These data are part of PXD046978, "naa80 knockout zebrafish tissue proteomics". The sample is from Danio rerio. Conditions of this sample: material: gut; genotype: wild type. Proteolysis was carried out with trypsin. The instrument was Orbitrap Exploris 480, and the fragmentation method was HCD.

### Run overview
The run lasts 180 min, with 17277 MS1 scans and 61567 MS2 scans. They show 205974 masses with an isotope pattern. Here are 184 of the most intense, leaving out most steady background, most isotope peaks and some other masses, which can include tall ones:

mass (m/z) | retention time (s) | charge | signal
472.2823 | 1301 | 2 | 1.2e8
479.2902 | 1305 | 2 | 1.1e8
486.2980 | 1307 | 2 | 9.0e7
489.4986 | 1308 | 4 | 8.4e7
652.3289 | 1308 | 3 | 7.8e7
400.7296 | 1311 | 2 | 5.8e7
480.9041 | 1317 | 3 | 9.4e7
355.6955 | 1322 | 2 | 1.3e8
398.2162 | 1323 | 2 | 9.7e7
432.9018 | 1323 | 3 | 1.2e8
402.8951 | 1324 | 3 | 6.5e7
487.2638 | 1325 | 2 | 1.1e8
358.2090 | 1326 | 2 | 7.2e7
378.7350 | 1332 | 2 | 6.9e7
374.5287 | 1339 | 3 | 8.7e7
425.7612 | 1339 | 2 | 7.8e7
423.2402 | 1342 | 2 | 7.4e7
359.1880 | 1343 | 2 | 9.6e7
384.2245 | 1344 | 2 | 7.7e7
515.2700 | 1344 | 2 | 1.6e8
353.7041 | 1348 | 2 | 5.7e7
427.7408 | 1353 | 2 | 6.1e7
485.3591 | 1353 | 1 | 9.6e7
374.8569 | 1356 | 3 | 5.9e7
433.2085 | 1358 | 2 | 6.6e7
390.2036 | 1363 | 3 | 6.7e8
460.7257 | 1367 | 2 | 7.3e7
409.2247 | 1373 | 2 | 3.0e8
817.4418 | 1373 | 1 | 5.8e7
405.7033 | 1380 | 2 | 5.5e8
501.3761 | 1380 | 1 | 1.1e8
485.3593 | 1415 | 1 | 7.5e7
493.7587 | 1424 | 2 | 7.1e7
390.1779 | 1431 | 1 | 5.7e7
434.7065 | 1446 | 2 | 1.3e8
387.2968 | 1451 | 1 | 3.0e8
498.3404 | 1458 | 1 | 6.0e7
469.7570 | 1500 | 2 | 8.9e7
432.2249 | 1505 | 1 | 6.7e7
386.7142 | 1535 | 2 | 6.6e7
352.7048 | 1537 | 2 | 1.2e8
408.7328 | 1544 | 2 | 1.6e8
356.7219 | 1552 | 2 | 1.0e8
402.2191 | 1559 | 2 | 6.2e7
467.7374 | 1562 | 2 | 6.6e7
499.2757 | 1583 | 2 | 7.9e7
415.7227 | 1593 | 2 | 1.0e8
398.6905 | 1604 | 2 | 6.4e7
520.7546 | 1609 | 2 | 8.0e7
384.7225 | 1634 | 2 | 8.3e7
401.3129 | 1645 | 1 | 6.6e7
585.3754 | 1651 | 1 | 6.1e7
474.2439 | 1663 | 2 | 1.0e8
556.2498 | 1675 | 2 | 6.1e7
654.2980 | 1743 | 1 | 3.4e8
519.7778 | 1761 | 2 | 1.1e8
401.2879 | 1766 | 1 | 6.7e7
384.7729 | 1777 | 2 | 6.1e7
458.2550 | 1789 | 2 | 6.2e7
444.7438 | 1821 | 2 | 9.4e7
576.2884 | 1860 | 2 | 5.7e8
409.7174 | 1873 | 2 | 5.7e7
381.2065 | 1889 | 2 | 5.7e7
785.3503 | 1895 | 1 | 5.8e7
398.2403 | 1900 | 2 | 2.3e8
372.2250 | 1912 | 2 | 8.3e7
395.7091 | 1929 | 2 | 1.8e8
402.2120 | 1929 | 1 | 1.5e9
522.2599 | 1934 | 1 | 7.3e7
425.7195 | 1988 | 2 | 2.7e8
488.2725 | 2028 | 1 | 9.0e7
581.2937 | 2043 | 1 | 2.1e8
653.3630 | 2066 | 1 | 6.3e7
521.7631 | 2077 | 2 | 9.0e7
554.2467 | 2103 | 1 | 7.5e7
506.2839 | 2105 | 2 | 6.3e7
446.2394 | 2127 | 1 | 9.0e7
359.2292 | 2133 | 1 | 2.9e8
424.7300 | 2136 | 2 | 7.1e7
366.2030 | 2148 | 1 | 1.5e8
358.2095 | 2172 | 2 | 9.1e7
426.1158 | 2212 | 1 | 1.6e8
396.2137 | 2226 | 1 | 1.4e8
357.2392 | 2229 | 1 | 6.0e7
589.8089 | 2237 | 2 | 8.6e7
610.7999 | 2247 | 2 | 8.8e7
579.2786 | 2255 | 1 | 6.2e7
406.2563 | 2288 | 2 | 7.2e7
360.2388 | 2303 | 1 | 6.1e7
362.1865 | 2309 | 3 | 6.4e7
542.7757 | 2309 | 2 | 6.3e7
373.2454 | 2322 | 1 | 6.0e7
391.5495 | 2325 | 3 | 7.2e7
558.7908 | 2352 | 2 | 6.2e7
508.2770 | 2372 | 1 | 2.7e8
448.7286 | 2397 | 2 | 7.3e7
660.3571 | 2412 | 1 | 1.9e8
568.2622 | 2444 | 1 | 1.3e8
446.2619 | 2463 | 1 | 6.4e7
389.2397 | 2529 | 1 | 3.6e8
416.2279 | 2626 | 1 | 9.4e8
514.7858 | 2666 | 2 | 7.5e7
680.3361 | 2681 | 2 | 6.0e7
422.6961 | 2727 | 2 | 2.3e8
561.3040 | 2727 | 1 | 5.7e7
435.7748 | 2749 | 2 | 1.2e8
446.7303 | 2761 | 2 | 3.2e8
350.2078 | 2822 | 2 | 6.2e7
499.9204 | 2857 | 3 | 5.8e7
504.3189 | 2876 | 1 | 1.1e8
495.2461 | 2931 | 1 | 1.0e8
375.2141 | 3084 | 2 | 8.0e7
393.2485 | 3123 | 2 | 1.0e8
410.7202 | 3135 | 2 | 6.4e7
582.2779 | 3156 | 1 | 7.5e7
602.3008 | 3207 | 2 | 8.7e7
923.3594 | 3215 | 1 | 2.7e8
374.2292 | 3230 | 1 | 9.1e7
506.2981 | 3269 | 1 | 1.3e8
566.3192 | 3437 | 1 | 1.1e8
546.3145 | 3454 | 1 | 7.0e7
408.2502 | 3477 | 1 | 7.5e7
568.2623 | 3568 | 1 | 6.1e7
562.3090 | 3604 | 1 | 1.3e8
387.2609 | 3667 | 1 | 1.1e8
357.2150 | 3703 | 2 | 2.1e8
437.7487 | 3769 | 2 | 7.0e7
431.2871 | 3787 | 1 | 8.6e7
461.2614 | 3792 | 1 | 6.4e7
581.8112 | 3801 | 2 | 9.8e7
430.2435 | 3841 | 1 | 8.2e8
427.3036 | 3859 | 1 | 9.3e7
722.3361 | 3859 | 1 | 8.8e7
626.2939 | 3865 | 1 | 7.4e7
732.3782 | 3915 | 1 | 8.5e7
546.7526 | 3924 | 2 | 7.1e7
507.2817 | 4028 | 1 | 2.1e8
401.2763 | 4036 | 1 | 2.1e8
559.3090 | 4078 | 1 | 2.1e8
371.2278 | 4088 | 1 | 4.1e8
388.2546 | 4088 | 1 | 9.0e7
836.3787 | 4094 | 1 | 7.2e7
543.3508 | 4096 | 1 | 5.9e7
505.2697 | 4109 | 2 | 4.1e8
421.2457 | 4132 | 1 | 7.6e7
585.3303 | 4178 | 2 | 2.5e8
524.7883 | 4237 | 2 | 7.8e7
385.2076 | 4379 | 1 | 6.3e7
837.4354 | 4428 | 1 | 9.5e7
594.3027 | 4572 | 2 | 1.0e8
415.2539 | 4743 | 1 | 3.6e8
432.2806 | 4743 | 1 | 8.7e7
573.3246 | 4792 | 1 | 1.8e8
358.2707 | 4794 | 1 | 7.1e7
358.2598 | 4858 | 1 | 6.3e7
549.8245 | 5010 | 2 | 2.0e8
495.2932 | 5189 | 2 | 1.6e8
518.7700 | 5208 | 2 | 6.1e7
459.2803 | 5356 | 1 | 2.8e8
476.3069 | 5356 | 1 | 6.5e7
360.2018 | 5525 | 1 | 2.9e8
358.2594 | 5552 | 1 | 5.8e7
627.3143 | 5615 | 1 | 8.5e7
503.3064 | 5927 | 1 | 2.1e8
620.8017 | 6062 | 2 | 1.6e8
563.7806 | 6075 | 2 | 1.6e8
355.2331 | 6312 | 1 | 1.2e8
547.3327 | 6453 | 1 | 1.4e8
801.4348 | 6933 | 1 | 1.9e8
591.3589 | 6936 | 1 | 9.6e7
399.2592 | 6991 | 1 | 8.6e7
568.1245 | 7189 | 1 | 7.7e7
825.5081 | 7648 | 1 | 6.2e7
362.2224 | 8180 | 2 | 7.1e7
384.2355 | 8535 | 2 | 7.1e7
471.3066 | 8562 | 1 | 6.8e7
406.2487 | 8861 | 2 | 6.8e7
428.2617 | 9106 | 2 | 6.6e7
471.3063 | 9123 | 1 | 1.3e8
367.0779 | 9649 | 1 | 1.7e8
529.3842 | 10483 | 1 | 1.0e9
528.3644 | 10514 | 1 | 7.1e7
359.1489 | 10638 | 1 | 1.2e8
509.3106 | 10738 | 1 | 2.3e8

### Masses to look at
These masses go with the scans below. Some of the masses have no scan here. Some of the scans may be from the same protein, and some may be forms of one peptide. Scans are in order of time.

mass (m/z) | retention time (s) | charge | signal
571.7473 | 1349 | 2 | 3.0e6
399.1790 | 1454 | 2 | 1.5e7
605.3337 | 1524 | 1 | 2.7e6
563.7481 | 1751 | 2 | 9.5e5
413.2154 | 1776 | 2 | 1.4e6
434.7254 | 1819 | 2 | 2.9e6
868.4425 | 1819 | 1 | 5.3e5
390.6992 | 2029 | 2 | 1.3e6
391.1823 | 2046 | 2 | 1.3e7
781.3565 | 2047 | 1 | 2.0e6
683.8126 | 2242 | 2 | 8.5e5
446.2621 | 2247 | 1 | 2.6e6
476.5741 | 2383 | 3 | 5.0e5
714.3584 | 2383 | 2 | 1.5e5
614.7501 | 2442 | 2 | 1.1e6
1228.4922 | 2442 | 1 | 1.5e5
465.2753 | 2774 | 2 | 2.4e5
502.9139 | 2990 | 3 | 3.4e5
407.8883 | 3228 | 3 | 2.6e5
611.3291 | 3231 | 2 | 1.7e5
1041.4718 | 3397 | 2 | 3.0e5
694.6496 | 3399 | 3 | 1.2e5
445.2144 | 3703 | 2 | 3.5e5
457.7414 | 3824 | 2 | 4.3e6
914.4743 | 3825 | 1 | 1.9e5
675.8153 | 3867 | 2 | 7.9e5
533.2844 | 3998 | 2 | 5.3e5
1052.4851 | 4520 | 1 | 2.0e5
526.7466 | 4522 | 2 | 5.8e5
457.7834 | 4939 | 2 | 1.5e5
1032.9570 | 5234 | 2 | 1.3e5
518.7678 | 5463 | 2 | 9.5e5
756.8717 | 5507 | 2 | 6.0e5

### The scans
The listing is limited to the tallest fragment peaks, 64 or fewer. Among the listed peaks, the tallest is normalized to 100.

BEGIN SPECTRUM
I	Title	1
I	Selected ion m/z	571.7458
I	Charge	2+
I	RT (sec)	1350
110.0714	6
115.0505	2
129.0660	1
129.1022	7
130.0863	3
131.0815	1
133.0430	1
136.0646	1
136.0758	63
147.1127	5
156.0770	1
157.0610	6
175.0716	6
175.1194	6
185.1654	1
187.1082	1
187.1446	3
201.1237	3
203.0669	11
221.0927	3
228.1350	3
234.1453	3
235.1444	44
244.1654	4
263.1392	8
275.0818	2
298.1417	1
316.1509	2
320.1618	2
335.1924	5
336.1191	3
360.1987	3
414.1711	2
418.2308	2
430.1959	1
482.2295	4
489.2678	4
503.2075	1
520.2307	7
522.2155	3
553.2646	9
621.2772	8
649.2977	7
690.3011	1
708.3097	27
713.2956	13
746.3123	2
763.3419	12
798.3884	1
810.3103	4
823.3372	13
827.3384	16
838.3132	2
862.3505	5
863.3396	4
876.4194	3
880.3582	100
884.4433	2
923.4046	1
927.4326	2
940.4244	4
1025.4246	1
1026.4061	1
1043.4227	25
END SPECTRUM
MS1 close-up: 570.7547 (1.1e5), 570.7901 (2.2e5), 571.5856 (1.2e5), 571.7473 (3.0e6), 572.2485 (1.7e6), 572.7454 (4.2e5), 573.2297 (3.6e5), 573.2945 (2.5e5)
Possible identities:
1) SDLNC[Carbamidomethyl]AM[Oxidation]TSK | very strong, 99%
Protein: NAD(P)(+)--arginine ADP-ribosyltransferase 2-like (LOC103909926, A0AC58J196)
Assignments:
| m/z | ion |
|---|---|
| 129.1022 | y1-18 |
| 130.0863 | y1-17 |
| 133.0430 | Imm-C(cam) |
| 147.1127 | y1 |
| 175.0716 | a2 |
| 203.0669 | b2 |
| 234.1453 | y2 |
| 298.1417 | b3-18 |
| 316.1509 | b3 |
| 335.1924 | y3 |
| 414.1711 | y7(2+) |
| 418.2308 | y4-64 |
| 430.1959 | b4 |
| 482.2295 | y4 |
| 489.2678 | y5-64 |
| 553.2646 | y5 |
| 649.2977 | y6-64 |
| 713.2956 | y6 |
| 763.3419 | y7-64 |
| 810.3103 | y7-17 |
| 827.3384 | y7 |
| 876.4194 | y8-64 |
| 923.4046 | y8-17 |
| 940.4244 | y8 |

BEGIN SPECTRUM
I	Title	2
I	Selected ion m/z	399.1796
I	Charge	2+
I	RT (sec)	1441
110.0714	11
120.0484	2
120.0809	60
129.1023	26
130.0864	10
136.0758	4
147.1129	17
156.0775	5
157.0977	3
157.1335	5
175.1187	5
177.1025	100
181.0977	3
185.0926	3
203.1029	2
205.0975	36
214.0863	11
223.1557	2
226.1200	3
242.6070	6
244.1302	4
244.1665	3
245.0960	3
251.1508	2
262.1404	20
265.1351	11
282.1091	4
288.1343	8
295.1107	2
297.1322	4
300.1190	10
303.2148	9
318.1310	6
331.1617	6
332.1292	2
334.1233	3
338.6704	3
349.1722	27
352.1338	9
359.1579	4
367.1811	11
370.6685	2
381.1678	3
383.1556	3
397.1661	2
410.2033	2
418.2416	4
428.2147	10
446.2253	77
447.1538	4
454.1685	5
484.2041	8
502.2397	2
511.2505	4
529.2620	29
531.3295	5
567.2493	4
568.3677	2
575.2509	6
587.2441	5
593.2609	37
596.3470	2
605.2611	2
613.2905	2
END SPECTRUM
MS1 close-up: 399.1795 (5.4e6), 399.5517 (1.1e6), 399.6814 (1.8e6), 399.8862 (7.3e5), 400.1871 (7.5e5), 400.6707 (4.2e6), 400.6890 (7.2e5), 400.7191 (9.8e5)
Possible identities:
1) GFM[Oxidation]PSDK | very strong, 99%
Protein: Alpha-amylase (amy2a, Q6P5J0)
Assignments:
| m/z | ion |
|---|---|
| 120.0809 | Imm-F |
| 129.1023 | y1-18 |
| 130.0864 | y1-17 |
| 147.1129 | y1 |
| 157.0977 | int(PS-28) |
| 177.1025 | a2 |
| 185.0926 | int(PS) |
| 205.0975 | b2 |
| 244.1302 | y2-18 |
| 245.0960 | int(M[Oxidation]P) |
| 262.1404 | y2 |
| 265.1351 | y5-64(2+) |
| 282.1091 | int(PSD-18) |
| 288.1343 | b3-64 |
| 295.1107 | int(FM[Oxidation]) |
| 297.1322 | y5(2+) |
| 300.1190 | int(PSD) |
| 331.1617 | y3-18 |
| 332.1292 | int(M[Oxidation]PS) |
| 334.1233 | b3-18 |
| 338.6704 | y6-64(2+) |
| 349.1722 | y3 |
| 352.1338 | b3 |
| 367.1811 | p-64(2+) |
| 370.6685 | y6(2+) |
| 428.2147 | y4-18 |
| 446.2253 | y4 |
| 447.1538 | int(M[Oxidation]PSD) |
| 529.2620 | y5-64 |
| 575.2509 | y5-18 |
| 587.2441 | b6-64 |
| 593.2609 | y5 |

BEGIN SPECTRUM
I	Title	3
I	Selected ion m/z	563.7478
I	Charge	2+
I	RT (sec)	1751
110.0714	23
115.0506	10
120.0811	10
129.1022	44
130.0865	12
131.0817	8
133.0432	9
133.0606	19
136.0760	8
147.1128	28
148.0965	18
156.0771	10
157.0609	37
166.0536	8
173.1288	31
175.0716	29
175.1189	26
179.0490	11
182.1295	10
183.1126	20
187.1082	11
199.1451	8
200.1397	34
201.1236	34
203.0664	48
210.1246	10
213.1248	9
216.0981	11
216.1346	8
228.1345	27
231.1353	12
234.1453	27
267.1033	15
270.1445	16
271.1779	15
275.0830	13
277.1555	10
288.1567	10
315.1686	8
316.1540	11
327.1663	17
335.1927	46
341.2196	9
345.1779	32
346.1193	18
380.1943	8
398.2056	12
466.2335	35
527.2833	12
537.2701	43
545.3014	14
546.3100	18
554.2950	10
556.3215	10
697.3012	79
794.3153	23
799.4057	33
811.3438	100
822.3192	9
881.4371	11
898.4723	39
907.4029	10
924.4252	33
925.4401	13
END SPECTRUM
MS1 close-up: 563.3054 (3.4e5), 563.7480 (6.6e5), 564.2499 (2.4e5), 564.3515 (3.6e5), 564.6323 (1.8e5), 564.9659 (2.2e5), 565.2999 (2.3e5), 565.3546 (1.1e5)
Compared with scan 1, the neutral mass is about 16.00 Da lighter. Shared peaks include scan 1's b2, b3, y1, y2 and y3. Moved by the same mass: scan 1's y4 to 466.2335, y5 to 537.2701, y6 to 697.3012, y7 to 811.3438, y8 to 924.4252.
Possible identities:
1) SDLNC[Carbamidomethyl]AMTSK | very strong, 99%
Protein: NAD(P)(+)--arginine ADP-ribosyltransferase 2-like (LOC103909926, A0AC58J196)
Assignments:
| m/z | ion |
|---|---|
| 129.1022 | y1-18 |
| 130.0865 | y1-17 |
| 133.0432 | Imm-C(cam) |
| 147.1128 | y1 |
| 175.0716 | a2 |
| 200.1397 | int(LN-28) |
| 203.0664 | b2 |
| 216.1346 | y2-18 |
| 228.1345 | int(LN) |
| 234.1453 | y2 |
| 275.0830 | int(NC[Carbamidomethyl]) |
| 288.1567 | a3 |
| 316.1540 | b3 |
| 335.1927 | y3 |
| 346.1193 | int(NC[Carbamidomethyl]A) |
| 466.2335 | y4 |
| 537.2701 | y5 |
| 697.3012 | y6 |
| 794.3153 | y7-17 |
| 811.3438 | y7 |
| 907.4029 | y8-17 |
| 924.4252 | y8 |

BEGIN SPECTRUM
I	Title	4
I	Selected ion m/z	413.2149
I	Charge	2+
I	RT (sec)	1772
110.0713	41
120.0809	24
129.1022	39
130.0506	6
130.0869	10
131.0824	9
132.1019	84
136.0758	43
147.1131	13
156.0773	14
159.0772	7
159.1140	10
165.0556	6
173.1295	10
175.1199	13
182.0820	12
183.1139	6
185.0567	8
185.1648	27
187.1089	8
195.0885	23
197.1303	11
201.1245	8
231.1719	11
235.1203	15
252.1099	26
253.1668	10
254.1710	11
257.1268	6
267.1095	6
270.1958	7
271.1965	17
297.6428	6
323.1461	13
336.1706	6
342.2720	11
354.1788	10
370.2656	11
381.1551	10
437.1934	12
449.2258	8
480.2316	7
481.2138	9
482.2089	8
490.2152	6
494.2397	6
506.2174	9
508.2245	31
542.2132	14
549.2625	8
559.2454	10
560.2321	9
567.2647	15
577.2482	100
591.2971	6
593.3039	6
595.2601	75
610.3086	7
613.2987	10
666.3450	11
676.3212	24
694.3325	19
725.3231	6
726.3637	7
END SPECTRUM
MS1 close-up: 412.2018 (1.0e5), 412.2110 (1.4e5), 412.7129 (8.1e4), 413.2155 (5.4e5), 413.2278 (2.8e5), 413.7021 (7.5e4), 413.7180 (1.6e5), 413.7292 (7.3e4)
Possible identities:
1) GHGAGGASVL | very strong, 99%
Protein: a variant or close relative of Alpha-amylase (amy2a, Q6P5J0)
Assignments:
| m/z | ion |
|---|---|
| 110.0713 | Imm-H |
| 131.0824 | int(AS-28) |
| 132.1019 | y1 |
| 159.0772 | int(AS) |
| 159.1140 | int(SV-28) |
| 187.1089 | int(SV) |
| 195.0885 | b2 |
| 231.1719 | y2 |
| 252.1099 | b3 |
| 257.1268 | int(AGGA) |
| 323.1461 | b4 |
| 437.1934 | b6 |
| 480.2316 | a7 |
| 490.2152 | b7-18 |
| 508.2245 | b7 |
| 567.2647 | a8 |
| 577.2482 | b8-18 |
| 595.2601 | b8 |
| 676.3212 | b9-18 |
| 694.3325 | b9 |

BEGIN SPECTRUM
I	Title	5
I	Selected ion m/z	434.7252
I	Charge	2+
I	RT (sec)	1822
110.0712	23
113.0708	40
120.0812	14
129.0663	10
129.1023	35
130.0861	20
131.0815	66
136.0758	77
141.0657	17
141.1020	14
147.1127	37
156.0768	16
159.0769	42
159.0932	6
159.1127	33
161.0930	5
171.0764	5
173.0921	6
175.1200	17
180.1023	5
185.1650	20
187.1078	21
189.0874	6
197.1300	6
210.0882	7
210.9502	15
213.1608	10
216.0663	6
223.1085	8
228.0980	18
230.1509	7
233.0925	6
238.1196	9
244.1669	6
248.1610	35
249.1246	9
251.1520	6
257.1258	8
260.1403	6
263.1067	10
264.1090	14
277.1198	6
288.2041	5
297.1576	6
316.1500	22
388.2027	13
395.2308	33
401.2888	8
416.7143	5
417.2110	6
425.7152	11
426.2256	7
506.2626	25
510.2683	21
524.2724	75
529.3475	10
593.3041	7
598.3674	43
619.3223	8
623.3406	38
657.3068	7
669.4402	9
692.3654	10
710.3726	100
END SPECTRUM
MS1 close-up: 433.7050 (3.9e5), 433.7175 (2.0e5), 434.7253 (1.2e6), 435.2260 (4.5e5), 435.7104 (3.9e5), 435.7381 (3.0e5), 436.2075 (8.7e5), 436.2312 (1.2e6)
Possible identities:
1) GTSVEFTK | strong, 95%
Protein: NAD(P)(+)--arginine ADP-ribosyltransferase 2-like (LOC103909926, A0AC58J196)
Assignments:
| m/z | ion |
|---|---|
| 120.0812 | Imm-F |
| 129.1023 | y1-18 |
| 130.0861 | y1-17 |
| 131.0815 | a2 |
| 141.0657 | b2-18 |
| 147.1127 | y1 |
| 159.0769 | b2 |
| 159.1127 | int(SV-28) |
| 161.0930 | int(TS-28) |
| 171.0764 | int(TS-18) |
| 187.1078 | int(SV) |
| 189.0874 | int(TS) |
| 228.0980 | b3-18 |
| 230.1509 | y2-18 |
| 248.1610 | y2 |
| 249.1246 | int(FT) |
| 277.1198 | int(EF) |
| 316.1500 | int(SVE) |
| 395.2308 | y3 |
| 425.7152 | p-18(2+) |
| 506.2626 | y4-18 |
| 524.2724 | y4 |
| 623.3406 | y5 |
| 692.3654 | y6-18 |
| 710.3726 | y6 |

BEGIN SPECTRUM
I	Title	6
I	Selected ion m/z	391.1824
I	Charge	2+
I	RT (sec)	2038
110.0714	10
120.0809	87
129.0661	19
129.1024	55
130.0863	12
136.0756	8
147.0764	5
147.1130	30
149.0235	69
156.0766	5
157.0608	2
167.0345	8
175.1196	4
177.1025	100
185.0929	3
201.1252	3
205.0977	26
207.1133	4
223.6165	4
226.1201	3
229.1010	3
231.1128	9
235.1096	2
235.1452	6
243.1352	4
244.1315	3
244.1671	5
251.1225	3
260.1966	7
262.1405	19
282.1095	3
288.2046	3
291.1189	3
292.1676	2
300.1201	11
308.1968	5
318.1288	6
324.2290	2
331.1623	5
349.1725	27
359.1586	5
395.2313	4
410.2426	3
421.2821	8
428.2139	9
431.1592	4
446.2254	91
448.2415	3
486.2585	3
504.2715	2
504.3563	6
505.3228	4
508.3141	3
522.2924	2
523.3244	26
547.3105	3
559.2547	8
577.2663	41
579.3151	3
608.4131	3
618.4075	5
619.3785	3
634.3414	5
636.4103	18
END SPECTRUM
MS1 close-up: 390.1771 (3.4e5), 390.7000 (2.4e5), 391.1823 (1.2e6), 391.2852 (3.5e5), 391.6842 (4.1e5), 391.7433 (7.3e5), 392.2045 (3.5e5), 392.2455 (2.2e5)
Compared with scan 2, the neutral mass is about 15.99 Da lighter. The peaks in common include that scan's b2, y1, y2, y3 and y4. Moved by the same mass: scan 2's y5 to 577.2663.
Possible identities:
1) GFMPSDK | very strong, 99%
Protein: Alpha-amylase (amy2a, Q6P5J0)
Assignments:
| m/z | ion |
|---|---|
| 120.0809 | Imm-F |
| 129.1024 | y1-18 |
| 130.0863 | y1-17 |
| 147.1130 | y1 |
| 177.1025 | a2 |
| 185.0929 | int(PS) |
| 205.0977 | b2 |
| 223.6165 | y4(2+) |
| 229.1010 | int(MP) |
| 244.1315 | y2-18 |
| 262.1405 | y2 |
| 282.1095 | int(PSD-18) |
| 300.1201 | int(PSD) |
| 318.1288 | b3-18 |
| 331.1623 | y3-18 |
| 349.1725 | y3 |
| 428.2139 | y4-18 |
| 431.1592 | int(MPSD) |
| 446.2254 | y4 |
| 559.2547 | y5-18 |
| 577.2663 | y5 |

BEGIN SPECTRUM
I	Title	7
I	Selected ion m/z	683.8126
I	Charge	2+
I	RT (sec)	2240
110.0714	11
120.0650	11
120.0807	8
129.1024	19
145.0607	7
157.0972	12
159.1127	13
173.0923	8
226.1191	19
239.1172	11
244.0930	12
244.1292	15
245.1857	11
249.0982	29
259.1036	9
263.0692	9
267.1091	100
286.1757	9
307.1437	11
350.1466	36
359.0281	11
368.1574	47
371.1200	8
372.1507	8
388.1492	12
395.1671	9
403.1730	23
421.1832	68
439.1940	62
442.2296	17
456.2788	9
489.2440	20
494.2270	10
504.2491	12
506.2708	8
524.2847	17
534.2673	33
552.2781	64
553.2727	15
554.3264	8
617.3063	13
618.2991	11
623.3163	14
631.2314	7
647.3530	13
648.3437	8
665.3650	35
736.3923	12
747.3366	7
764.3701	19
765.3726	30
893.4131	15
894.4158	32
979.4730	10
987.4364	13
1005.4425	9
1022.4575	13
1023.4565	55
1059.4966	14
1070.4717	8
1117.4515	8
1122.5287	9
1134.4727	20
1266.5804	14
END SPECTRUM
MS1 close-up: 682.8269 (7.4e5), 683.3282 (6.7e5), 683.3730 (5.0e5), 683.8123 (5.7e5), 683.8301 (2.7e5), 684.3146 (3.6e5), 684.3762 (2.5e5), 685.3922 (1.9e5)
Possible identities:
1) SGNENELKDM[Oxidation]IT | strong, 90%
Protein: Alpha-amylase (amy2a, Q6P5J0)
Assignments:
| m/z | ion |
|---|---|
| 120.0650 | y1 |
| 145.0607 | b2 |
| 259.1036 | b3 |
| 371.1200 | b4-17 |
| 388.1492 | b4 |
| 494.2270 | b9(2+) |
| 623.3163 | y5 |
| 631.2314 | b6 |
| 736.3923 | y6 |
| 979.4730 | y8 |
| 987.4364 | b9 |
| 1070.4717 | b10-64 |
| 1117.4515 | b10-17 |
| 1134.4727 | b10 |

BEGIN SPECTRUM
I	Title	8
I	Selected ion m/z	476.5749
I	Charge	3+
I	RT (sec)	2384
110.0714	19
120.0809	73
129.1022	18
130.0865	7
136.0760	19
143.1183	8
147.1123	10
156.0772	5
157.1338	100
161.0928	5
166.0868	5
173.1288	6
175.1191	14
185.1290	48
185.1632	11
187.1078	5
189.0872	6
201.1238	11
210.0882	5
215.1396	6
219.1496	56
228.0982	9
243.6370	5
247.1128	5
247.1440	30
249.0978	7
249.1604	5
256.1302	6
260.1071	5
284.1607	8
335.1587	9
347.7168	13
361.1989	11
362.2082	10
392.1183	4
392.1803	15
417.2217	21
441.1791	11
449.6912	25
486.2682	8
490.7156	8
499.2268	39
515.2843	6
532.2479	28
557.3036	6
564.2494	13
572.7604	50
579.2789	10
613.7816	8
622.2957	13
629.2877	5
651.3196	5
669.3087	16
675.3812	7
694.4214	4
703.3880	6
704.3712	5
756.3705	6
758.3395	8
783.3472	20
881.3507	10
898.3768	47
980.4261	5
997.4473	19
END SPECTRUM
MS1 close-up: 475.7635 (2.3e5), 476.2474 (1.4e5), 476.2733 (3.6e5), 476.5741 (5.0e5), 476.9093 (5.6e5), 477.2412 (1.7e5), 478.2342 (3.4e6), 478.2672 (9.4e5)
Possible identities:
1) ALVFVDNHDNQR | very strong, 99%
Protein: Alpha-amylase (amy2a, Q6P5J0)
Assignments:
| m/z | ion |
|---|---|
| 110.0714 | Imm-H |
| 120.0809 | Imm-F |
| 157.1338 | a2 |
| 175.1191 | y1 |
| 185.1290 | b2 |
| 219.1496 | int(VF-28) |
| 247.1440 | int(VF) |
| 335.1587 | y5(2+) |
| 392.1803 | y6(2+) |
| 417.2217 | y3 |
| 441.1791 | y7-17(2+) |
| 449.6912 | y7(2+) |
| 490.7156 | y8-17(2+) |
| 499.2268 | y8(2+) |
| 532.2479 | y4 |
| 564.2494 | y9-17(2+) |
| 572.7604 | y9(2+) |
| 613.7816 | y10-17(2+) |
| 622.2957 | y10(2+) |
| 669.3087 | y5 |
| 783.3472 | y6 |
| 881.3507 | y7-17 |
| 898.3768 | y7 |
| 980.4261 | y8-17 |
| 997.4473 | y8 |

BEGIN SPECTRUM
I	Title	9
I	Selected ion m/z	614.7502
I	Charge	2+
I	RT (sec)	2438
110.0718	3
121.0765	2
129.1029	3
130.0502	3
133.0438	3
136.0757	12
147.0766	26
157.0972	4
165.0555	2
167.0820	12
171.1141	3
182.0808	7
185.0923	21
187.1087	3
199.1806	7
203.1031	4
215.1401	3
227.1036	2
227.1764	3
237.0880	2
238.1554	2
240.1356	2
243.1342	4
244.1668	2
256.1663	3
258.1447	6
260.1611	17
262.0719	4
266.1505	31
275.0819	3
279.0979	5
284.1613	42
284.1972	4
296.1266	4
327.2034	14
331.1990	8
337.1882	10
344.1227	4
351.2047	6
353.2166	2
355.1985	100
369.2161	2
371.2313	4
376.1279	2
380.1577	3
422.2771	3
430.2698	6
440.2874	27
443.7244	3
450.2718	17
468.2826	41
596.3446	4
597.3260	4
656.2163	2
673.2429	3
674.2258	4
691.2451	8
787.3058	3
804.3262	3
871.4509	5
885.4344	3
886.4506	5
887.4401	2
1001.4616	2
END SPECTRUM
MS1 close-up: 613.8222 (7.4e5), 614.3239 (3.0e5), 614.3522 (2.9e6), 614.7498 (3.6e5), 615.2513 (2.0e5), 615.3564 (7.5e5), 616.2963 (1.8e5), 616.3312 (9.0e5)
Possible identities:
1) C[Carbamidomethyl]NTGSGNIENY | strong, 90%
Protein: Alpha-amylase (amy2a, Q6P5J0)
Assignments:
| m/z | ion |
|---|---|
| 133.0438 | a1 |
| 136.0757 | Imm-Y |
| 182.0808 | y1 |
| 275.0819 | b2 |
| 279.0979 | y2-17 |
| 296.1266 | y2 |
| 376.1279 | b3 |
| 673.2429 | b7-18 |
| 674.2258 | b7-17 |
| 691.2451 | b7 |
| 787.3058 | b8-17 |
| 804.3262 | b8 |

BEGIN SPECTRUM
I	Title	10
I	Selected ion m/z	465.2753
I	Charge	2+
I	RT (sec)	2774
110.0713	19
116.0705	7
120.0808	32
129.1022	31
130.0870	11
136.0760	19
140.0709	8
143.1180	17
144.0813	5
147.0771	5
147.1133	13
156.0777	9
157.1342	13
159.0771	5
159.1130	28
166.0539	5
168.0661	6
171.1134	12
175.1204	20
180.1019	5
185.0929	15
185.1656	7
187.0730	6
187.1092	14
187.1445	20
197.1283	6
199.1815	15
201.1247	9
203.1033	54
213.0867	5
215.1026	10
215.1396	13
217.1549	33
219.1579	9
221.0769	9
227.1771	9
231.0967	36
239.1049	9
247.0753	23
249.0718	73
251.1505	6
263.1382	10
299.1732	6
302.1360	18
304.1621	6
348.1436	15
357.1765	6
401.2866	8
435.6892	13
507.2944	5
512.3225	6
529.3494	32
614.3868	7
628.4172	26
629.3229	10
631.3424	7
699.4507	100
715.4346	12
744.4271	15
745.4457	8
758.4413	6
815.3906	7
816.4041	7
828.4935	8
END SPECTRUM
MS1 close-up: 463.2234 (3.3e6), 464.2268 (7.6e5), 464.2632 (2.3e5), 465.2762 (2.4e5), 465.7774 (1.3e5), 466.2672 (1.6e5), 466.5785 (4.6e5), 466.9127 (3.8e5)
Possible identities:
1) TEAVQILR | very strong, 99%
Protein: NAD(P)(+)--arginine ADP-ribosyltransferase 2-like (LOC103909926, A0AC58J196)
Assignments:
| m/z | ion |
|---|---|
| 175.1204 | y1 |
| 203.1033 | a2 |
| 213.0867 | b2-18 |
| 231.0967 | b2 |
| 299.1732 | int(AVQ) |
| 302.1360 | b3 |
| 401.2866 | y3 |
| 512.3225 | y4-17 |
| 529.3494 | y4 |
| 628.4172 | y5 |
| 699.4507 | y6 |
| 828.4935 | y7 |

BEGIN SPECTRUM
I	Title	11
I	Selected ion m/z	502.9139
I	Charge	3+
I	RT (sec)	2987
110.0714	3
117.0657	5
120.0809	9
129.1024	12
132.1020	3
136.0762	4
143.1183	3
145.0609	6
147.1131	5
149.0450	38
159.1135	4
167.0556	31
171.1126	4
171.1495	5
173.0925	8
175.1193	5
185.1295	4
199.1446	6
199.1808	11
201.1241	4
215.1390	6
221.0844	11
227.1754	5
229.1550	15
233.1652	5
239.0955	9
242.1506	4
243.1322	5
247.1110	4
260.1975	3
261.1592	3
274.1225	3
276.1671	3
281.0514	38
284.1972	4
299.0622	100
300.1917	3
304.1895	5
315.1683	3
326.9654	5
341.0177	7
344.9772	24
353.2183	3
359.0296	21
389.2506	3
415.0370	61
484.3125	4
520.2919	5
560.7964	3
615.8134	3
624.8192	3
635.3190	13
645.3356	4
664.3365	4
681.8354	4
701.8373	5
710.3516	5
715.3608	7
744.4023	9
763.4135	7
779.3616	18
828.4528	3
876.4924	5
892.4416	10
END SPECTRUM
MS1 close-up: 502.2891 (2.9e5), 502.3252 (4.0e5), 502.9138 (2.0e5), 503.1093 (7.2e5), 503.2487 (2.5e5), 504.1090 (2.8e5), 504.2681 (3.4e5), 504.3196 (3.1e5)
Compared with scan 7, this peptide measures about 140.11 Da heavier. Shared peaks include scan 7's b2. Shifted by that mass: that scan's y5 to 763.4135 (y6 here), y6 to 876.4924 (y7 here).
Possible identities:
1) SGNENELKDMITR | strong, 90%
Protein: Alpha-amylase (amy2a, Q6P5J0)
Assignments:
| m/z | ion |
|---|---|
| 117.0657 | a2 |
| 145.0609 | b2 |
| 175.1193 | y1 |
| 276.1671 | y2 |
| 389.2506 | y3 |
| 520.2919 | y4 |
| 615.8134 | y10-18(2+) |
| 624.8192 | y10(2+) |
| 635.3190 | y5 |
| 681.8354 | y11(2+) |
| 701.8373 | y12-17(2+) |
| 710.3516 | y12(2+) |
| 763.4135 | y6 |
| 876.4924 | y7 |

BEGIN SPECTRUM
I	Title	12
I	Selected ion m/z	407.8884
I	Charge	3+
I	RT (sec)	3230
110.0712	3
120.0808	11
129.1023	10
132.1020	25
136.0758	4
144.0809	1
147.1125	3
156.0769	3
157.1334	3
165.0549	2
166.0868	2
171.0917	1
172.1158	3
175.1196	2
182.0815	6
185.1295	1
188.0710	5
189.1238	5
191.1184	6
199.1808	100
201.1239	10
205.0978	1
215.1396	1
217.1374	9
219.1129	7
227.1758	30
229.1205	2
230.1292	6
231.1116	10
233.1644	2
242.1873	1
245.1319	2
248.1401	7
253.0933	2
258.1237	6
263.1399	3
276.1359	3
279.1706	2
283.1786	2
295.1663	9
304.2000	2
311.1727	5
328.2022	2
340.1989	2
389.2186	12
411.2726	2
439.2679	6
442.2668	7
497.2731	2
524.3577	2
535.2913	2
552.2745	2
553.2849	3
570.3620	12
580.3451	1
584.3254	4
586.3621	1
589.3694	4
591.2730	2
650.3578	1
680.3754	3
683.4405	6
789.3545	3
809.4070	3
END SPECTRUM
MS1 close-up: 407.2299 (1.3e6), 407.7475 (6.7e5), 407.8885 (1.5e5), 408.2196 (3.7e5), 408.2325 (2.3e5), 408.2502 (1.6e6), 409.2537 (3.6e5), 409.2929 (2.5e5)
Possible identities:
1) DLALEKDYVR | weak, 55%
Protein: Alpha-amylase (amy2a, Q6P5J0), if the peptide is right
Assignments:
| m/z | ion |
|---|---|
| 136.0758 | Imm-Y |
| 175.1196 | y1 |
| 201.1239 | a2 |
| 229.1205 | b2 |
| 497.2731 | y8(2+) |
| 552.2745 | y4 |
| 680.3754 | y5 |
| 809.4070 | y6 |

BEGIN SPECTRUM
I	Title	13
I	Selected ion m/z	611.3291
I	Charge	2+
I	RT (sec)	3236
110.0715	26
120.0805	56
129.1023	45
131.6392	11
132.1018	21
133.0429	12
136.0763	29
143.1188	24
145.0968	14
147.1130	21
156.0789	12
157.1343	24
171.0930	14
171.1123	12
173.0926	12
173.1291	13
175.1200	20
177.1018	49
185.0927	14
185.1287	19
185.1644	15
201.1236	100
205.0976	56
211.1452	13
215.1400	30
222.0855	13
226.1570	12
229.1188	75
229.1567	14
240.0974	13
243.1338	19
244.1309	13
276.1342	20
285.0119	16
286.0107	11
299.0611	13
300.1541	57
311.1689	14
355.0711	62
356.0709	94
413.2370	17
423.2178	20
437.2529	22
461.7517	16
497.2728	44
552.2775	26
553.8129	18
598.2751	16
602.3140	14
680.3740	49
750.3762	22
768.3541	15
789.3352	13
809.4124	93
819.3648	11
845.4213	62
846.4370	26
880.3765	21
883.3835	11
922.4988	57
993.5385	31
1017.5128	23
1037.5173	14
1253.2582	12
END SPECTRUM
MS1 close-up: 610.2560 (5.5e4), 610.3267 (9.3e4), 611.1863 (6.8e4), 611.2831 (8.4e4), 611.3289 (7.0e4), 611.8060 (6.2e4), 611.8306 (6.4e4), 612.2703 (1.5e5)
Possible identities:
1) DLALEKDYVR | very strong, 99%
Protein: Alpha-amylase (amy2a, Q6P5J0)
Assignments:
| m/z | ion |
|---|---|
| 136.0763 | Imm-Y |
| 175.1200 | y1 |
| 201.1236 | a2 |
| 229.1188 | b2 |
| 300.1541 | b3 |
| 413.2370 | b4 |
| 437.2529 | y3 |
| 461.7517 | y7(2+) |
| 497.2728 | y8(2+) |
| 552.2775 | y4 |
| 553.8129 | y9(2+) |
| 602.3140 | p-18(2+) |
| 680.3740 | y5 |
| 809.4124 | y6 |
| 922.4988 | y7 |
| 993.5385 | y8 |

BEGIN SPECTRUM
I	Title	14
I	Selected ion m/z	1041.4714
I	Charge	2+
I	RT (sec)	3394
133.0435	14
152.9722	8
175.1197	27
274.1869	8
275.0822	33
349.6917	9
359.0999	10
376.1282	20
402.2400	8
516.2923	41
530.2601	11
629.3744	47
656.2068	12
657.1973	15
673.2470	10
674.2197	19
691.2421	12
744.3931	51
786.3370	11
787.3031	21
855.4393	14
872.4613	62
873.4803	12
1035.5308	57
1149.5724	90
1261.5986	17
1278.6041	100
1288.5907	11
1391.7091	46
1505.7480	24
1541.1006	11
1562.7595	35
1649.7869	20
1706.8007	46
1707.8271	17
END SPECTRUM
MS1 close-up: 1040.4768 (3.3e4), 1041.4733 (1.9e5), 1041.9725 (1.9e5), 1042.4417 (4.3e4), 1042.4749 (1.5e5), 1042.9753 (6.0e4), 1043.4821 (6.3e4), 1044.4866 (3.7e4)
Relative to scan 9, the neutral mass is about 853.44 Da heavier. Recurring here: scan 9's b2, b3 and b7. Moved by the same mass: that scan's y1 to 1035.5308 (y8 here), y2 to 1149.5724 (y9 here).
Possible identities:
1) C[Carbamidomethyl]NTGSGNIENYQDINQVR | very strong, 99%
Protein: Alpha-amylase (amy2a, Q6P5J0)
Assignments:
| m/z | ion |
|---|---|
| 133.0435 | a1 |
| 175.1197 | y1 |
| 274.1869 | y2 |
| 275.0822 | b2 |
| 359.0999 | b3-17 |
| 376.1282 | b3 |
| 402.2400 | y3 |
| 516.2923 | y4 |
| 629.3744 | y5 |
| 673.2470 | b7-18 |
| 674.2197 | b7-17 |
| 691.2421 | b7 |
| 744.3931 | y6 |
| 787.3031 | b8-17 |
| 855.4393 | y7-17 |
| 872.4613 | y7 |
| 1035.5308 | y8 |
| 1149.5724 | y9 |
| 1261.5986 | y10-17 |
| 1278.6041 | y10 |
| 1391.7091 | y11 |
| 1505.7480 | y12 |
| 1562.7595 | y13 |
| 1649.7869 | y14 |
| 1706.8007 | y15 |

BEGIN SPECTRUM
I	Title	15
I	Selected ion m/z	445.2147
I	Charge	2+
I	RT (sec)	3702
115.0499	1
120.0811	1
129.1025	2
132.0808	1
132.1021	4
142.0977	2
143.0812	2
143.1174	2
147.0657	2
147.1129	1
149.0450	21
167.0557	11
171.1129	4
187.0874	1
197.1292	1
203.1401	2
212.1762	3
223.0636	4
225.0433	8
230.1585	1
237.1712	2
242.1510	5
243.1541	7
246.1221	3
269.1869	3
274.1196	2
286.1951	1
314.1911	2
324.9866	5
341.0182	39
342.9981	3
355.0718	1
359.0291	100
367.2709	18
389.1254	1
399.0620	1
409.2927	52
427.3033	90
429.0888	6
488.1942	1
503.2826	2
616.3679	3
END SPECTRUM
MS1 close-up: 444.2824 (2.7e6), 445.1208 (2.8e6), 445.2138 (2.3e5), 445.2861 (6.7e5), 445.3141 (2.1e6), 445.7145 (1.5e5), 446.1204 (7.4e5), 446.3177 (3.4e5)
Possible identities:
1) C[Carbamidomethyl]NNVGVNI | very weak, 35%
Protein: Alpha-amylase (amy2a, Q6P5J0), if the peptide is right
Assignments:
| m/z | ion |
|---|---|
| 132.1021 | y1 |
| 389.1254 | b3 |
| 488.1942 | b4 |

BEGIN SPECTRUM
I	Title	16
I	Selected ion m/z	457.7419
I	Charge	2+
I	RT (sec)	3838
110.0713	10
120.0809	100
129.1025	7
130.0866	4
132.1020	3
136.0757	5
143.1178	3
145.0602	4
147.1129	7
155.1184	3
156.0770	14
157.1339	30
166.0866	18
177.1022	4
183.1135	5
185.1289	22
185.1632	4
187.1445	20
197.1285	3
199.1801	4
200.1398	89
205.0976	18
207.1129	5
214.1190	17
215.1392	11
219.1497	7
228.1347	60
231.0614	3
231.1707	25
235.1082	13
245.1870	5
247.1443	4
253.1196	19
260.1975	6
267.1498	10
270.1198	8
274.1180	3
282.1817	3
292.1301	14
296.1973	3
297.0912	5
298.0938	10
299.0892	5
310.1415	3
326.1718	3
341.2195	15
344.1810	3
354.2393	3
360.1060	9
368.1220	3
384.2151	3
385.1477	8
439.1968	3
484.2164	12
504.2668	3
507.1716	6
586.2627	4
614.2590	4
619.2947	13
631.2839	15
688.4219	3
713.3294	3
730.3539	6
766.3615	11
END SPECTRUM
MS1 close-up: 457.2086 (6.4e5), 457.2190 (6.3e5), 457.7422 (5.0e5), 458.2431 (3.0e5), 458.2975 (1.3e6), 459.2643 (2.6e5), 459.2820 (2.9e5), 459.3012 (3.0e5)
Relative to scan 8, the neutral mass is about 513.23 Da lighter. The peaks in common include that scan's b2. Moved by the same mass: that scan's y5 to 156.0770 (y1 here), y6 to 270.1198 (y2 here), y7 to 385.1477 (y3 here), y8 to 484.2164 (y4 here).
Possible identities:
1) ALVFVDNH | very strong, 99%
Protein: Alpha-amylase (amy2a, Q6P5J0)
Assignments:
| m/z | ion |
|---|---|
| 110.0713 | Imm-H |
| 120.0809 | Imm-F |
| 156.0770 | y1 |
| 157.1339 | a2 |
| 185.1289 | b2 |
| 270.1198 | y2 |
| 368.1220 | y3-17 |
| 385.1477 | y3 |
| 484.2164 | y4 |
| 614.2590 | y5-17 |
| 631.2839 | y5 |
| 713.3294 | y6-17 |
| 730.3539 | y6 |

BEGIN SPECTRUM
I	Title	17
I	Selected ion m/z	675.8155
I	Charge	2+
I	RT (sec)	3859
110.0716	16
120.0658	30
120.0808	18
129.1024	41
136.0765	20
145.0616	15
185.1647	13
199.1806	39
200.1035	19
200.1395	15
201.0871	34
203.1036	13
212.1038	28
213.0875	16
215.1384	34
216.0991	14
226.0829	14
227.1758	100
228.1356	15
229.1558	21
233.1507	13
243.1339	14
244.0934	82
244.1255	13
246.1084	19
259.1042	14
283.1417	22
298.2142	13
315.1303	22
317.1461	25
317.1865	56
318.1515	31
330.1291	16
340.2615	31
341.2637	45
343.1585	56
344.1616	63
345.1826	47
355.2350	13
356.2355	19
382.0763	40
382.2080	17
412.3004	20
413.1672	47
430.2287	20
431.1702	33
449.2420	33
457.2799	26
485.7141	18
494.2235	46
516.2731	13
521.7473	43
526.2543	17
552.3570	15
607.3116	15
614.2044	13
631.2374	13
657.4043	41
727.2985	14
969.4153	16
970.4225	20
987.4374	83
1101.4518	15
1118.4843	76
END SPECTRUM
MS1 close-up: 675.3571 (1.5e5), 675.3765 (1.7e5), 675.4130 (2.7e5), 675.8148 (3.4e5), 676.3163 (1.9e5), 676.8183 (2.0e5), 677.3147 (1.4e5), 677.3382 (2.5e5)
Compared with scan 7, the neutral mass is about 15.99 Da lighter. Recurring here: that scan's b2, b3, b6, b9, b9(2+) and y1. Moved by the same mass: that scan's b10 to 1118.4843, y5 to 607.3116.
Possible identities:
1) SGNENELKDMIT | very strong, 99%
Protein: Alpha-amylase (amy2a, Q6P5J0)
Assignments:
| m/z | ion |
|---|---|
| 120.0658 | y1 |
| 145.0616 | b2 |
| 215.1384 | y2-18 |
| 233.1507 | y2 |
| 259.1042 | b3 |
| 485.7141 | b9-17(2+) |
| 494.2235 | b9(2+) |
| 607.3116 | y5 |
| 614.2044 | b6-17 |
| 631.2374 | b6 |
| 727.2985 | b7-17 |
| 969.4153 | b9-18 |
| 970.4225 | b9-17 |
| 987.4374 | b9 |
| 1101.4518 | b10-17 |
| 1118.4843 | b10 |

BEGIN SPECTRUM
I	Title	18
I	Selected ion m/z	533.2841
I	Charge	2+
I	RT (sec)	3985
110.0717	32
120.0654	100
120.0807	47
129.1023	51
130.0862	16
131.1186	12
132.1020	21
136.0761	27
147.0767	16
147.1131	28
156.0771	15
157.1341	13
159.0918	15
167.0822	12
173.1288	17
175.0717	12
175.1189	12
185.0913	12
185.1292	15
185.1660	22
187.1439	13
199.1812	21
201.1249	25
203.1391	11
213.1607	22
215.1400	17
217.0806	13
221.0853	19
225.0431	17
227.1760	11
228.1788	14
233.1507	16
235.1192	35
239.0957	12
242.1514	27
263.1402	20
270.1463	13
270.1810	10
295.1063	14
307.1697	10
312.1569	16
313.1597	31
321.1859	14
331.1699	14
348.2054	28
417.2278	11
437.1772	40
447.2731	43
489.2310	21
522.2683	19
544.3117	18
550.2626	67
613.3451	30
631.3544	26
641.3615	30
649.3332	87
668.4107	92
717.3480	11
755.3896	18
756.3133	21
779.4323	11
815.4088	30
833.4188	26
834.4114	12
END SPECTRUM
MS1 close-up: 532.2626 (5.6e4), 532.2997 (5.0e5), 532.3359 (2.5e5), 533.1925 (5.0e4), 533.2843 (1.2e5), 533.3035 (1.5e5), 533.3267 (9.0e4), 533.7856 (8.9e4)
Possible identities:
1) SDPHIVPSIT | very strong, 99%
Protein: Cytochrome c oxidase subunit 5B, mitochondrial (cox5ba, Q6IQU9)
Assignments:
| m/z | ion |
|---|---|
| 110.0717 | Imm-H |
| 120.0654 | y1 |
| 175.0717 | a2 |
| 215.1400 | y2-18 |
| 233.1507 | y2 |
| 348.2054 | int(PHI) |
| 417.2278 | y4 |
| 437.1772 | b4 |
| 447.2731 | int(PHIV) |
| 522.2683 | a5 |
| 550.2626 | b5 |
| 631.3544 | int(PHIVPS) |
| 649.3332 | b6 |
| 815.4088 | b8-18 |
| 833.4188 | b8 |

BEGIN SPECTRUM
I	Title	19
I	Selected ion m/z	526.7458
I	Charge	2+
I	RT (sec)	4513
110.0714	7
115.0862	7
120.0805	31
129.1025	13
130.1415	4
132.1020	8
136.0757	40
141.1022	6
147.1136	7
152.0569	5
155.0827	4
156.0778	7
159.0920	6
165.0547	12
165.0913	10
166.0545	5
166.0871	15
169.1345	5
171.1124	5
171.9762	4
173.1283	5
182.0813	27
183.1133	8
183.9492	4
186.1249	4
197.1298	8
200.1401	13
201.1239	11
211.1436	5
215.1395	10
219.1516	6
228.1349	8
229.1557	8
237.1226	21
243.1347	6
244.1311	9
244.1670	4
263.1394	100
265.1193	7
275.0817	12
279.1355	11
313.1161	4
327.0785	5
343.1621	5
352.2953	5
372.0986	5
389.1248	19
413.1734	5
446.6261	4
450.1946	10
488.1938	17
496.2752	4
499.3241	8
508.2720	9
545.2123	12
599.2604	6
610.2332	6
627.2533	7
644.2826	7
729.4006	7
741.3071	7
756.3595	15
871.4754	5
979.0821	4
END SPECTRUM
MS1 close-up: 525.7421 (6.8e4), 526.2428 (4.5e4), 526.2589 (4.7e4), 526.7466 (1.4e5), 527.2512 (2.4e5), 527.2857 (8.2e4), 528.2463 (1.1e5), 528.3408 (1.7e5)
Possible identities:
1) C[Carbamidomethyl]NNVGVNIY | very strong, 99%
Protein: Alpha-amylase (amy2a, Q6P5J0)
Assignments:
| m/z | ion |
|---|---|
| 136.0757 | Imm-Y |
| 182.0813 | y1 |
| 275.0817 | b2 |
| 372.0986 | b3-17 |
| 389.1248 | b3 |
| 488.1938 | b4 |
| 508.2720 | y4 |
| 545.2123 | b5 |
| 627.2533 | b6-17 |
| 644.2826 | b6 |
| 741.3071 | b7-17 |

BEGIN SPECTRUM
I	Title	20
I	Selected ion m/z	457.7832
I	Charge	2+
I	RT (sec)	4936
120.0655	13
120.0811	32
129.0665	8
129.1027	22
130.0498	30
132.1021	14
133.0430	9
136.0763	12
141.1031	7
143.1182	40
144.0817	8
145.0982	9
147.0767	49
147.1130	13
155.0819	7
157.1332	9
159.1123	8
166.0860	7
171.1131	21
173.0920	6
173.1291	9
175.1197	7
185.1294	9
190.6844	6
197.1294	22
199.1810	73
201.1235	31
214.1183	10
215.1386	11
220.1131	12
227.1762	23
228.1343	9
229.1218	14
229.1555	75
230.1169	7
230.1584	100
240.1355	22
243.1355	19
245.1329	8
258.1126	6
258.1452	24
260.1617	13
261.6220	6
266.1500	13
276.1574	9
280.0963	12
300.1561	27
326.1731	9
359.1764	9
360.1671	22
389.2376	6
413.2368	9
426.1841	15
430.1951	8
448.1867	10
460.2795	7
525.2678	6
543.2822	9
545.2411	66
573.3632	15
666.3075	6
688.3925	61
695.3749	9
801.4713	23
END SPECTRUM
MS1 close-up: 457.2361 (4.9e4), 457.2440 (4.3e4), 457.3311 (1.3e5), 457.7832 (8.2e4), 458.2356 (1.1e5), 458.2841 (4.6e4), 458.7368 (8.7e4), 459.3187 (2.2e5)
Possible identities:
1) LLDLALEK | very strong, 99%
Protein: Alpha-amylase (amy2a, Q6P5J0)
Assignments:
| m/z | ion |
|---|---|
| 129.1027 | y1-18 |
| 147.1130 | y1 |
| 199.1810 | a2 |
| 227.1762 | b2 |
| 258.1452 | y2-18 |
| 276.1574 | y2 |
| 300.1561 | int(DLA) |
| 389.2376 | y3 |
| 460.2795 | y4 |
| 573.3632 | y5 |
| 688.3925 | y6 |
| 801.4713 | y7 |

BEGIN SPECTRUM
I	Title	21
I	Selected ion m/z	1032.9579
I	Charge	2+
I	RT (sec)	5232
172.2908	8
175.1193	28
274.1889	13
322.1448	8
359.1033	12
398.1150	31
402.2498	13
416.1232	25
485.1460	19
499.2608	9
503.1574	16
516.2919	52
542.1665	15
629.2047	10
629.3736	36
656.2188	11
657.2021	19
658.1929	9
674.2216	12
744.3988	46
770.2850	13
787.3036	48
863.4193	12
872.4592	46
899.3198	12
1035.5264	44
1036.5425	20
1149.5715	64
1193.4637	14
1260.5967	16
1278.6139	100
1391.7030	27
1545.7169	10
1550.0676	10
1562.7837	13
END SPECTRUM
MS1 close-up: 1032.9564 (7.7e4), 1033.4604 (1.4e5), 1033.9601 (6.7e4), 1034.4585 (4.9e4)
Against scan 14, the neutral mass is about 17.03 Da lighter. Recurring here: that scan's y5, y6, y7, y8, y9, y10, y11 and y13. Moved by the same mass: that scan's b3 to 359.1033, b7 to 674.2216.
Possible identities:
1) C[Carbamidomethyl]N[Ammonia-loss]TGSGNIENYQDINQVR | moderate, 70%
Protein: Alpha-amylase (amy2a, Q6P5J0), if the peptide is right
Assignments:
| m/z | ion |
|---|---|
| 175.1193 | y1 |
| 274.1889 | y2 |
| 359.1033 | b3 |
| 398.1150 | b4-18 |
| 402.2498 | y3 |
| 416.1232 | b4 |
| 485.1460 | b5-18 |
| 499.2608 | y4-17 |
| 503.1574 | b5 |
| 516.2919 | y4 |
| 542.1665 | b6-18 |
| 629.3736 | y5 |
| 656.2188 | b7-18 |
| 657.2021 | b7-17 |
| 674.2216 | b7 |
| 744.3988 | y6 |
| 770.2850 | b8-17 |
| 787.3036 | b8 |
| 872.4592 | y7 |
| 899.3198 | b9-17 |
| 1035.5264 | y8 |
| 1149.5715 | y9 |
| 1193.4637 | b11 |
| 1260.5967 | y10-18 |
| 1278.6139 | y10 |
| 1391.7030 | y11 |
| 1545.7169 | y13-17 |
| 1562.7837 | y13 |

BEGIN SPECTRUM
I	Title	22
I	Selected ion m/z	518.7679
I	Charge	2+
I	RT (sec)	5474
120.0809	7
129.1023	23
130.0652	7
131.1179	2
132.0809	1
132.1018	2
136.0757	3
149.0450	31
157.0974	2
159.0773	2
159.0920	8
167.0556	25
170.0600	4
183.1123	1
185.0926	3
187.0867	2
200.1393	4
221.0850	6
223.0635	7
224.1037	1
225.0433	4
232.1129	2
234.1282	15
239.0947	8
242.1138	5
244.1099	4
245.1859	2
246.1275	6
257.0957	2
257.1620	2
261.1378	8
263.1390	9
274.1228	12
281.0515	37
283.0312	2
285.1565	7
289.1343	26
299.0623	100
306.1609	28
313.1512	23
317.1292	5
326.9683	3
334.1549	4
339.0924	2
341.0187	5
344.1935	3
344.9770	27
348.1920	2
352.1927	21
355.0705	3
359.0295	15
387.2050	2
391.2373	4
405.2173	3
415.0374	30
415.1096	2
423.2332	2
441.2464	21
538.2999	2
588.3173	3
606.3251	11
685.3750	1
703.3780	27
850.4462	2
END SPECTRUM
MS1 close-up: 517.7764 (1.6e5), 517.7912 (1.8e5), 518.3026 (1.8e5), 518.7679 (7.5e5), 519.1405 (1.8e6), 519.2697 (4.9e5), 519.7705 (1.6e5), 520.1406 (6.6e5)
Possible identities:
1) WFPSGAKPF | very strong, 99%
Protein: Alpha-amylase (amy2a, Q6P5J0)
Assignments:
| m/z | ion |
|---|---|
| 120.0809 | Imm-F |
| 159.0920 | Imm-W |
| 263.1390 | y2 |
| 306.1609 | a2 |
| 334.1549 | b2 |
| 352.1927 | y7(2+) |
| 391.2373 | y3 |
| 588.3173 | y6-18 |
| 606.3251 | y6 |
| 703.3780 | y7 |
| 850.4462 | y8 |

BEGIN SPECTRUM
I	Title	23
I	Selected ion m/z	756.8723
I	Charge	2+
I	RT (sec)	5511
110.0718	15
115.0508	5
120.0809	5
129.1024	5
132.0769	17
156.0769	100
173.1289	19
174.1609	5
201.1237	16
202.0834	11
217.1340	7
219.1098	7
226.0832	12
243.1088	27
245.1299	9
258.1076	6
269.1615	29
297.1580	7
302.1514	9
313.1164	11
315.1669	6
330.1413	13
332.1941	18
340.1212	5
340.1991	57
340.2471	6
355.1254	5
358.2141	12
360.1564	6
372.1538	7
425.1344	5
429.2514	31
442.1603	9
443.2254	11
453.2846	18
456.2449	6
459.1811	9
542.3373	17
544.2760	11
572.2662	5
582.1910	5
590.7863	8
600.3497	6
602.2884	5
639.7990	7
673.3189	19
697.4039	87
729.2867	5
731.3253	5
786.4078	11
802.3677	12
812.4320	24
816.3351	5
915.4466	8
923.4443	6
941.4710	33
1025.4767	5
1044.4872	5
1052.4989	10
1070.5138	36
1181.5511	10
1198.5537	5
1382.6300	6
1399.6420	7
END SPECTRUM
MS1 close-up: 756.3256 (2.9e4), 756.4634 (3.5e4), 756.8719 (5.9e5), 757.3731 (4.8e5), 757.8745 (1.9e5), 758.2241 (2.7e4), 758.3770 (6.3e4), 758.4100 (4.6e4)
Possible identities:
1) ISNQEEDPFIAIH | very strong, 99%
Protein: Alpha-amylase (amy2a, Q6P5J0)
Assignments:
| m/z | ion |
|---|---|
| 110.0718 | Imm-H |
| 120.0809 | Imm-F |
| 156.0769 | y1 |
| 173.1289 | a2 |
| 201.1237 | b2 |
| 202.0834 | int(SN) |
| 217.1340 | int(PF-28) |
| 243.1088 | int(NQ) |
| 245.1299 | int(PF) |
| 258.1076 | int(QE) |
| 269.1615 | y2 |
| 297.1580 | b3-18 |
| 315.1669 | b3 |
| 330.1413 | int(SNQ) |
| 340.1991 | y3 |
| 358.2141 | int(PFI) |
| 360.1564 | int(DPF) |
| 372.1538 | int(NQE) |
| 429.2514 | int(PFIA) |
| 443.2254 | b4 |
| 453.2846 | y4 |
| 459.1811 | int(SNQE) |
| 542.3373 | int(PFIAI) |
| 544.2760 | a5 |
| 572.2662 | b5 |
| 590.7863 | y10-18(2+) |
| 600.3497 | y5 |
| 697.4039 | y6 |
| 812.4320 | y7 |
| 816.3351 | b7 |
| 941.4710 | y8 |
| 1052.4989 | y9-18 |
| 1070.5138 | y9 |
| 1181.5511 | y10-17 |
| 1382.6300 | y12-17 |
| 1399.6420 | y12 |

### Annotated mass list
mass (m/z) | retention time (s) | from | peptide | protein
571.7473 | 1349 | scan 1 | SDLNC[Carbamidomethyl]AM[Oxidation]TSK | NAD(P)(+)--arginine ADP-ribosyltransferase 2-like (A0AC58J196)
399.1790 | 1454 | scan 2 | GFM[Oxidation]PSDK | amy2a
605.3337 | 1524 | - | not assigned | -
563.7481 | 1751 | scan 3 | SDLNC[Carbamidomethyl]AMTSK | NAD(P)(+)--arginine ADP-ribosyltransferase 2-like (A0AC58J196)
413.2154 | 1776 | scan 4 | GHGAGGASVL | a variant or close relative of amy2a
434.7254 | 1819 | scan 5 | GTSVEFTK | NAD(P)(+)--arginine ADP-ribosyltransferase 2-like (A0AC58J196)
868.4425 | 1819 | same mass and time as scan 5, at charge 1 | GTSVEFTK | NAD(P)(+)--arginine ADP-ribosyltransferase 2-like (A0AC58J196)
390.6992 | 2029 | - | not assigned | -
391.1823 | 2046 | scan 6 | GFMPSDK | amy2a
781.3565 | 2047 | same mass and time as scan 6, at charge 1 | GFMPSDK | amy2a
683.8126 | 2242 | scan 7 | SGNENELKDM[Oxidation]IT | amy2a
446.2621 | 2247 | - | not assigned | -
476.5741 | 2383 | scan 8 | ALVFVDNHDNQR | amy2a
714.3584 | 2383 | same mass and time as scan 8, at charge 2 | ALVFVDNHDNQR | amy2a
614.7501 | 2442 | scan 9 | C[Carbamidomethyl]NTGSGNIENY | amy2a
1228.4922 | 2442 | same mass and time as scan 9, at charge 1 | C[Carbamidomethyl]NTGSGNIENY | amy2a
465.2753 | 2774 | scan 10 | TEAVQILR | NAD(P)(+)--arginine ADP-ribosyltransferase 2-like (A0AC58J196)
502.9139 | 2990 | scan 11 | SGNENELKDMITR | amy2a
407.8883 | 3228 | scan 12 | DLALEKDYVR (uncertain) | amy2a, if the peptide is right
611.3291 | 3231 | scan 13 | DLALEKDYVR | amy2a
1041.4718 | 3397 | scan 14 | C[Carbamidomethyl]NTGSGNIENYQDINQVR | amy2a
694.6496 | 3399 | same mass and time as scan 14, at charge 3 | C[Carbamidomethyl]NTGSGNIENYQDINQVR | amy2a
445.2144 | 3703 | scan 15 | C[Carbamidomethyl]NNVGVNI (only a guess) | amy2a, if the peptide is right
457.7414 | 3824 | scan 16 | ALVFVDNH | amy2a
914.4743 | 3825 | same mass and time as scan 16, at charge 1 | ALVFVDNH | amy2a
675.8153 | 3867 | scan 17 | SGNENELKDMIT | amy2a
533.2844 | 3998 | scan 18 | SDPHIVPSIT | cox5ba
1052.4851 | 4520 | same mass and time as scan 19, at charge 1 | C[Carbamidomethyl]NNVGVNIY | amy2a
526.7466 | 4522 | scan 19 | C[Carbamidomethyl]NNVGVNIY | amy2a
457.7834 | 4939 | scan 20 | LLDLALEK | amy2a
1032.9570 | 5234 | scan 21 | C[Carbamidomethyl]N[Ammonia-loss]TGSGNIENYQDINQVR (uncertain) | amy2a, if the peptide is right
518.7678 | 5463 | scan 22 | WFPSGAKPF | amy2a
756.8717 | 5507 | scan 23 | ISNQEEDPFIAIH | amy2a

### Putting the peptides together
- Scans 1, 3, 5 and 10: 3 peptides of NAD(P)(+)--arginine ADP-ribosyltransferase 2-like (LOC103909926, A0AC58J196). These scans cover residues 129-136, 147-154 and 244-253 of its 256 residues.
- Scans 2, 4, 6, 7, 8, 9, 11, 13, 14, 16, 17, 19, 20, 22 and 23: 13 peptides of Alpha-amylase (amy2a, Q6P5J0) or of its close relatives. Scans 12, 15 and 21 may belong here too.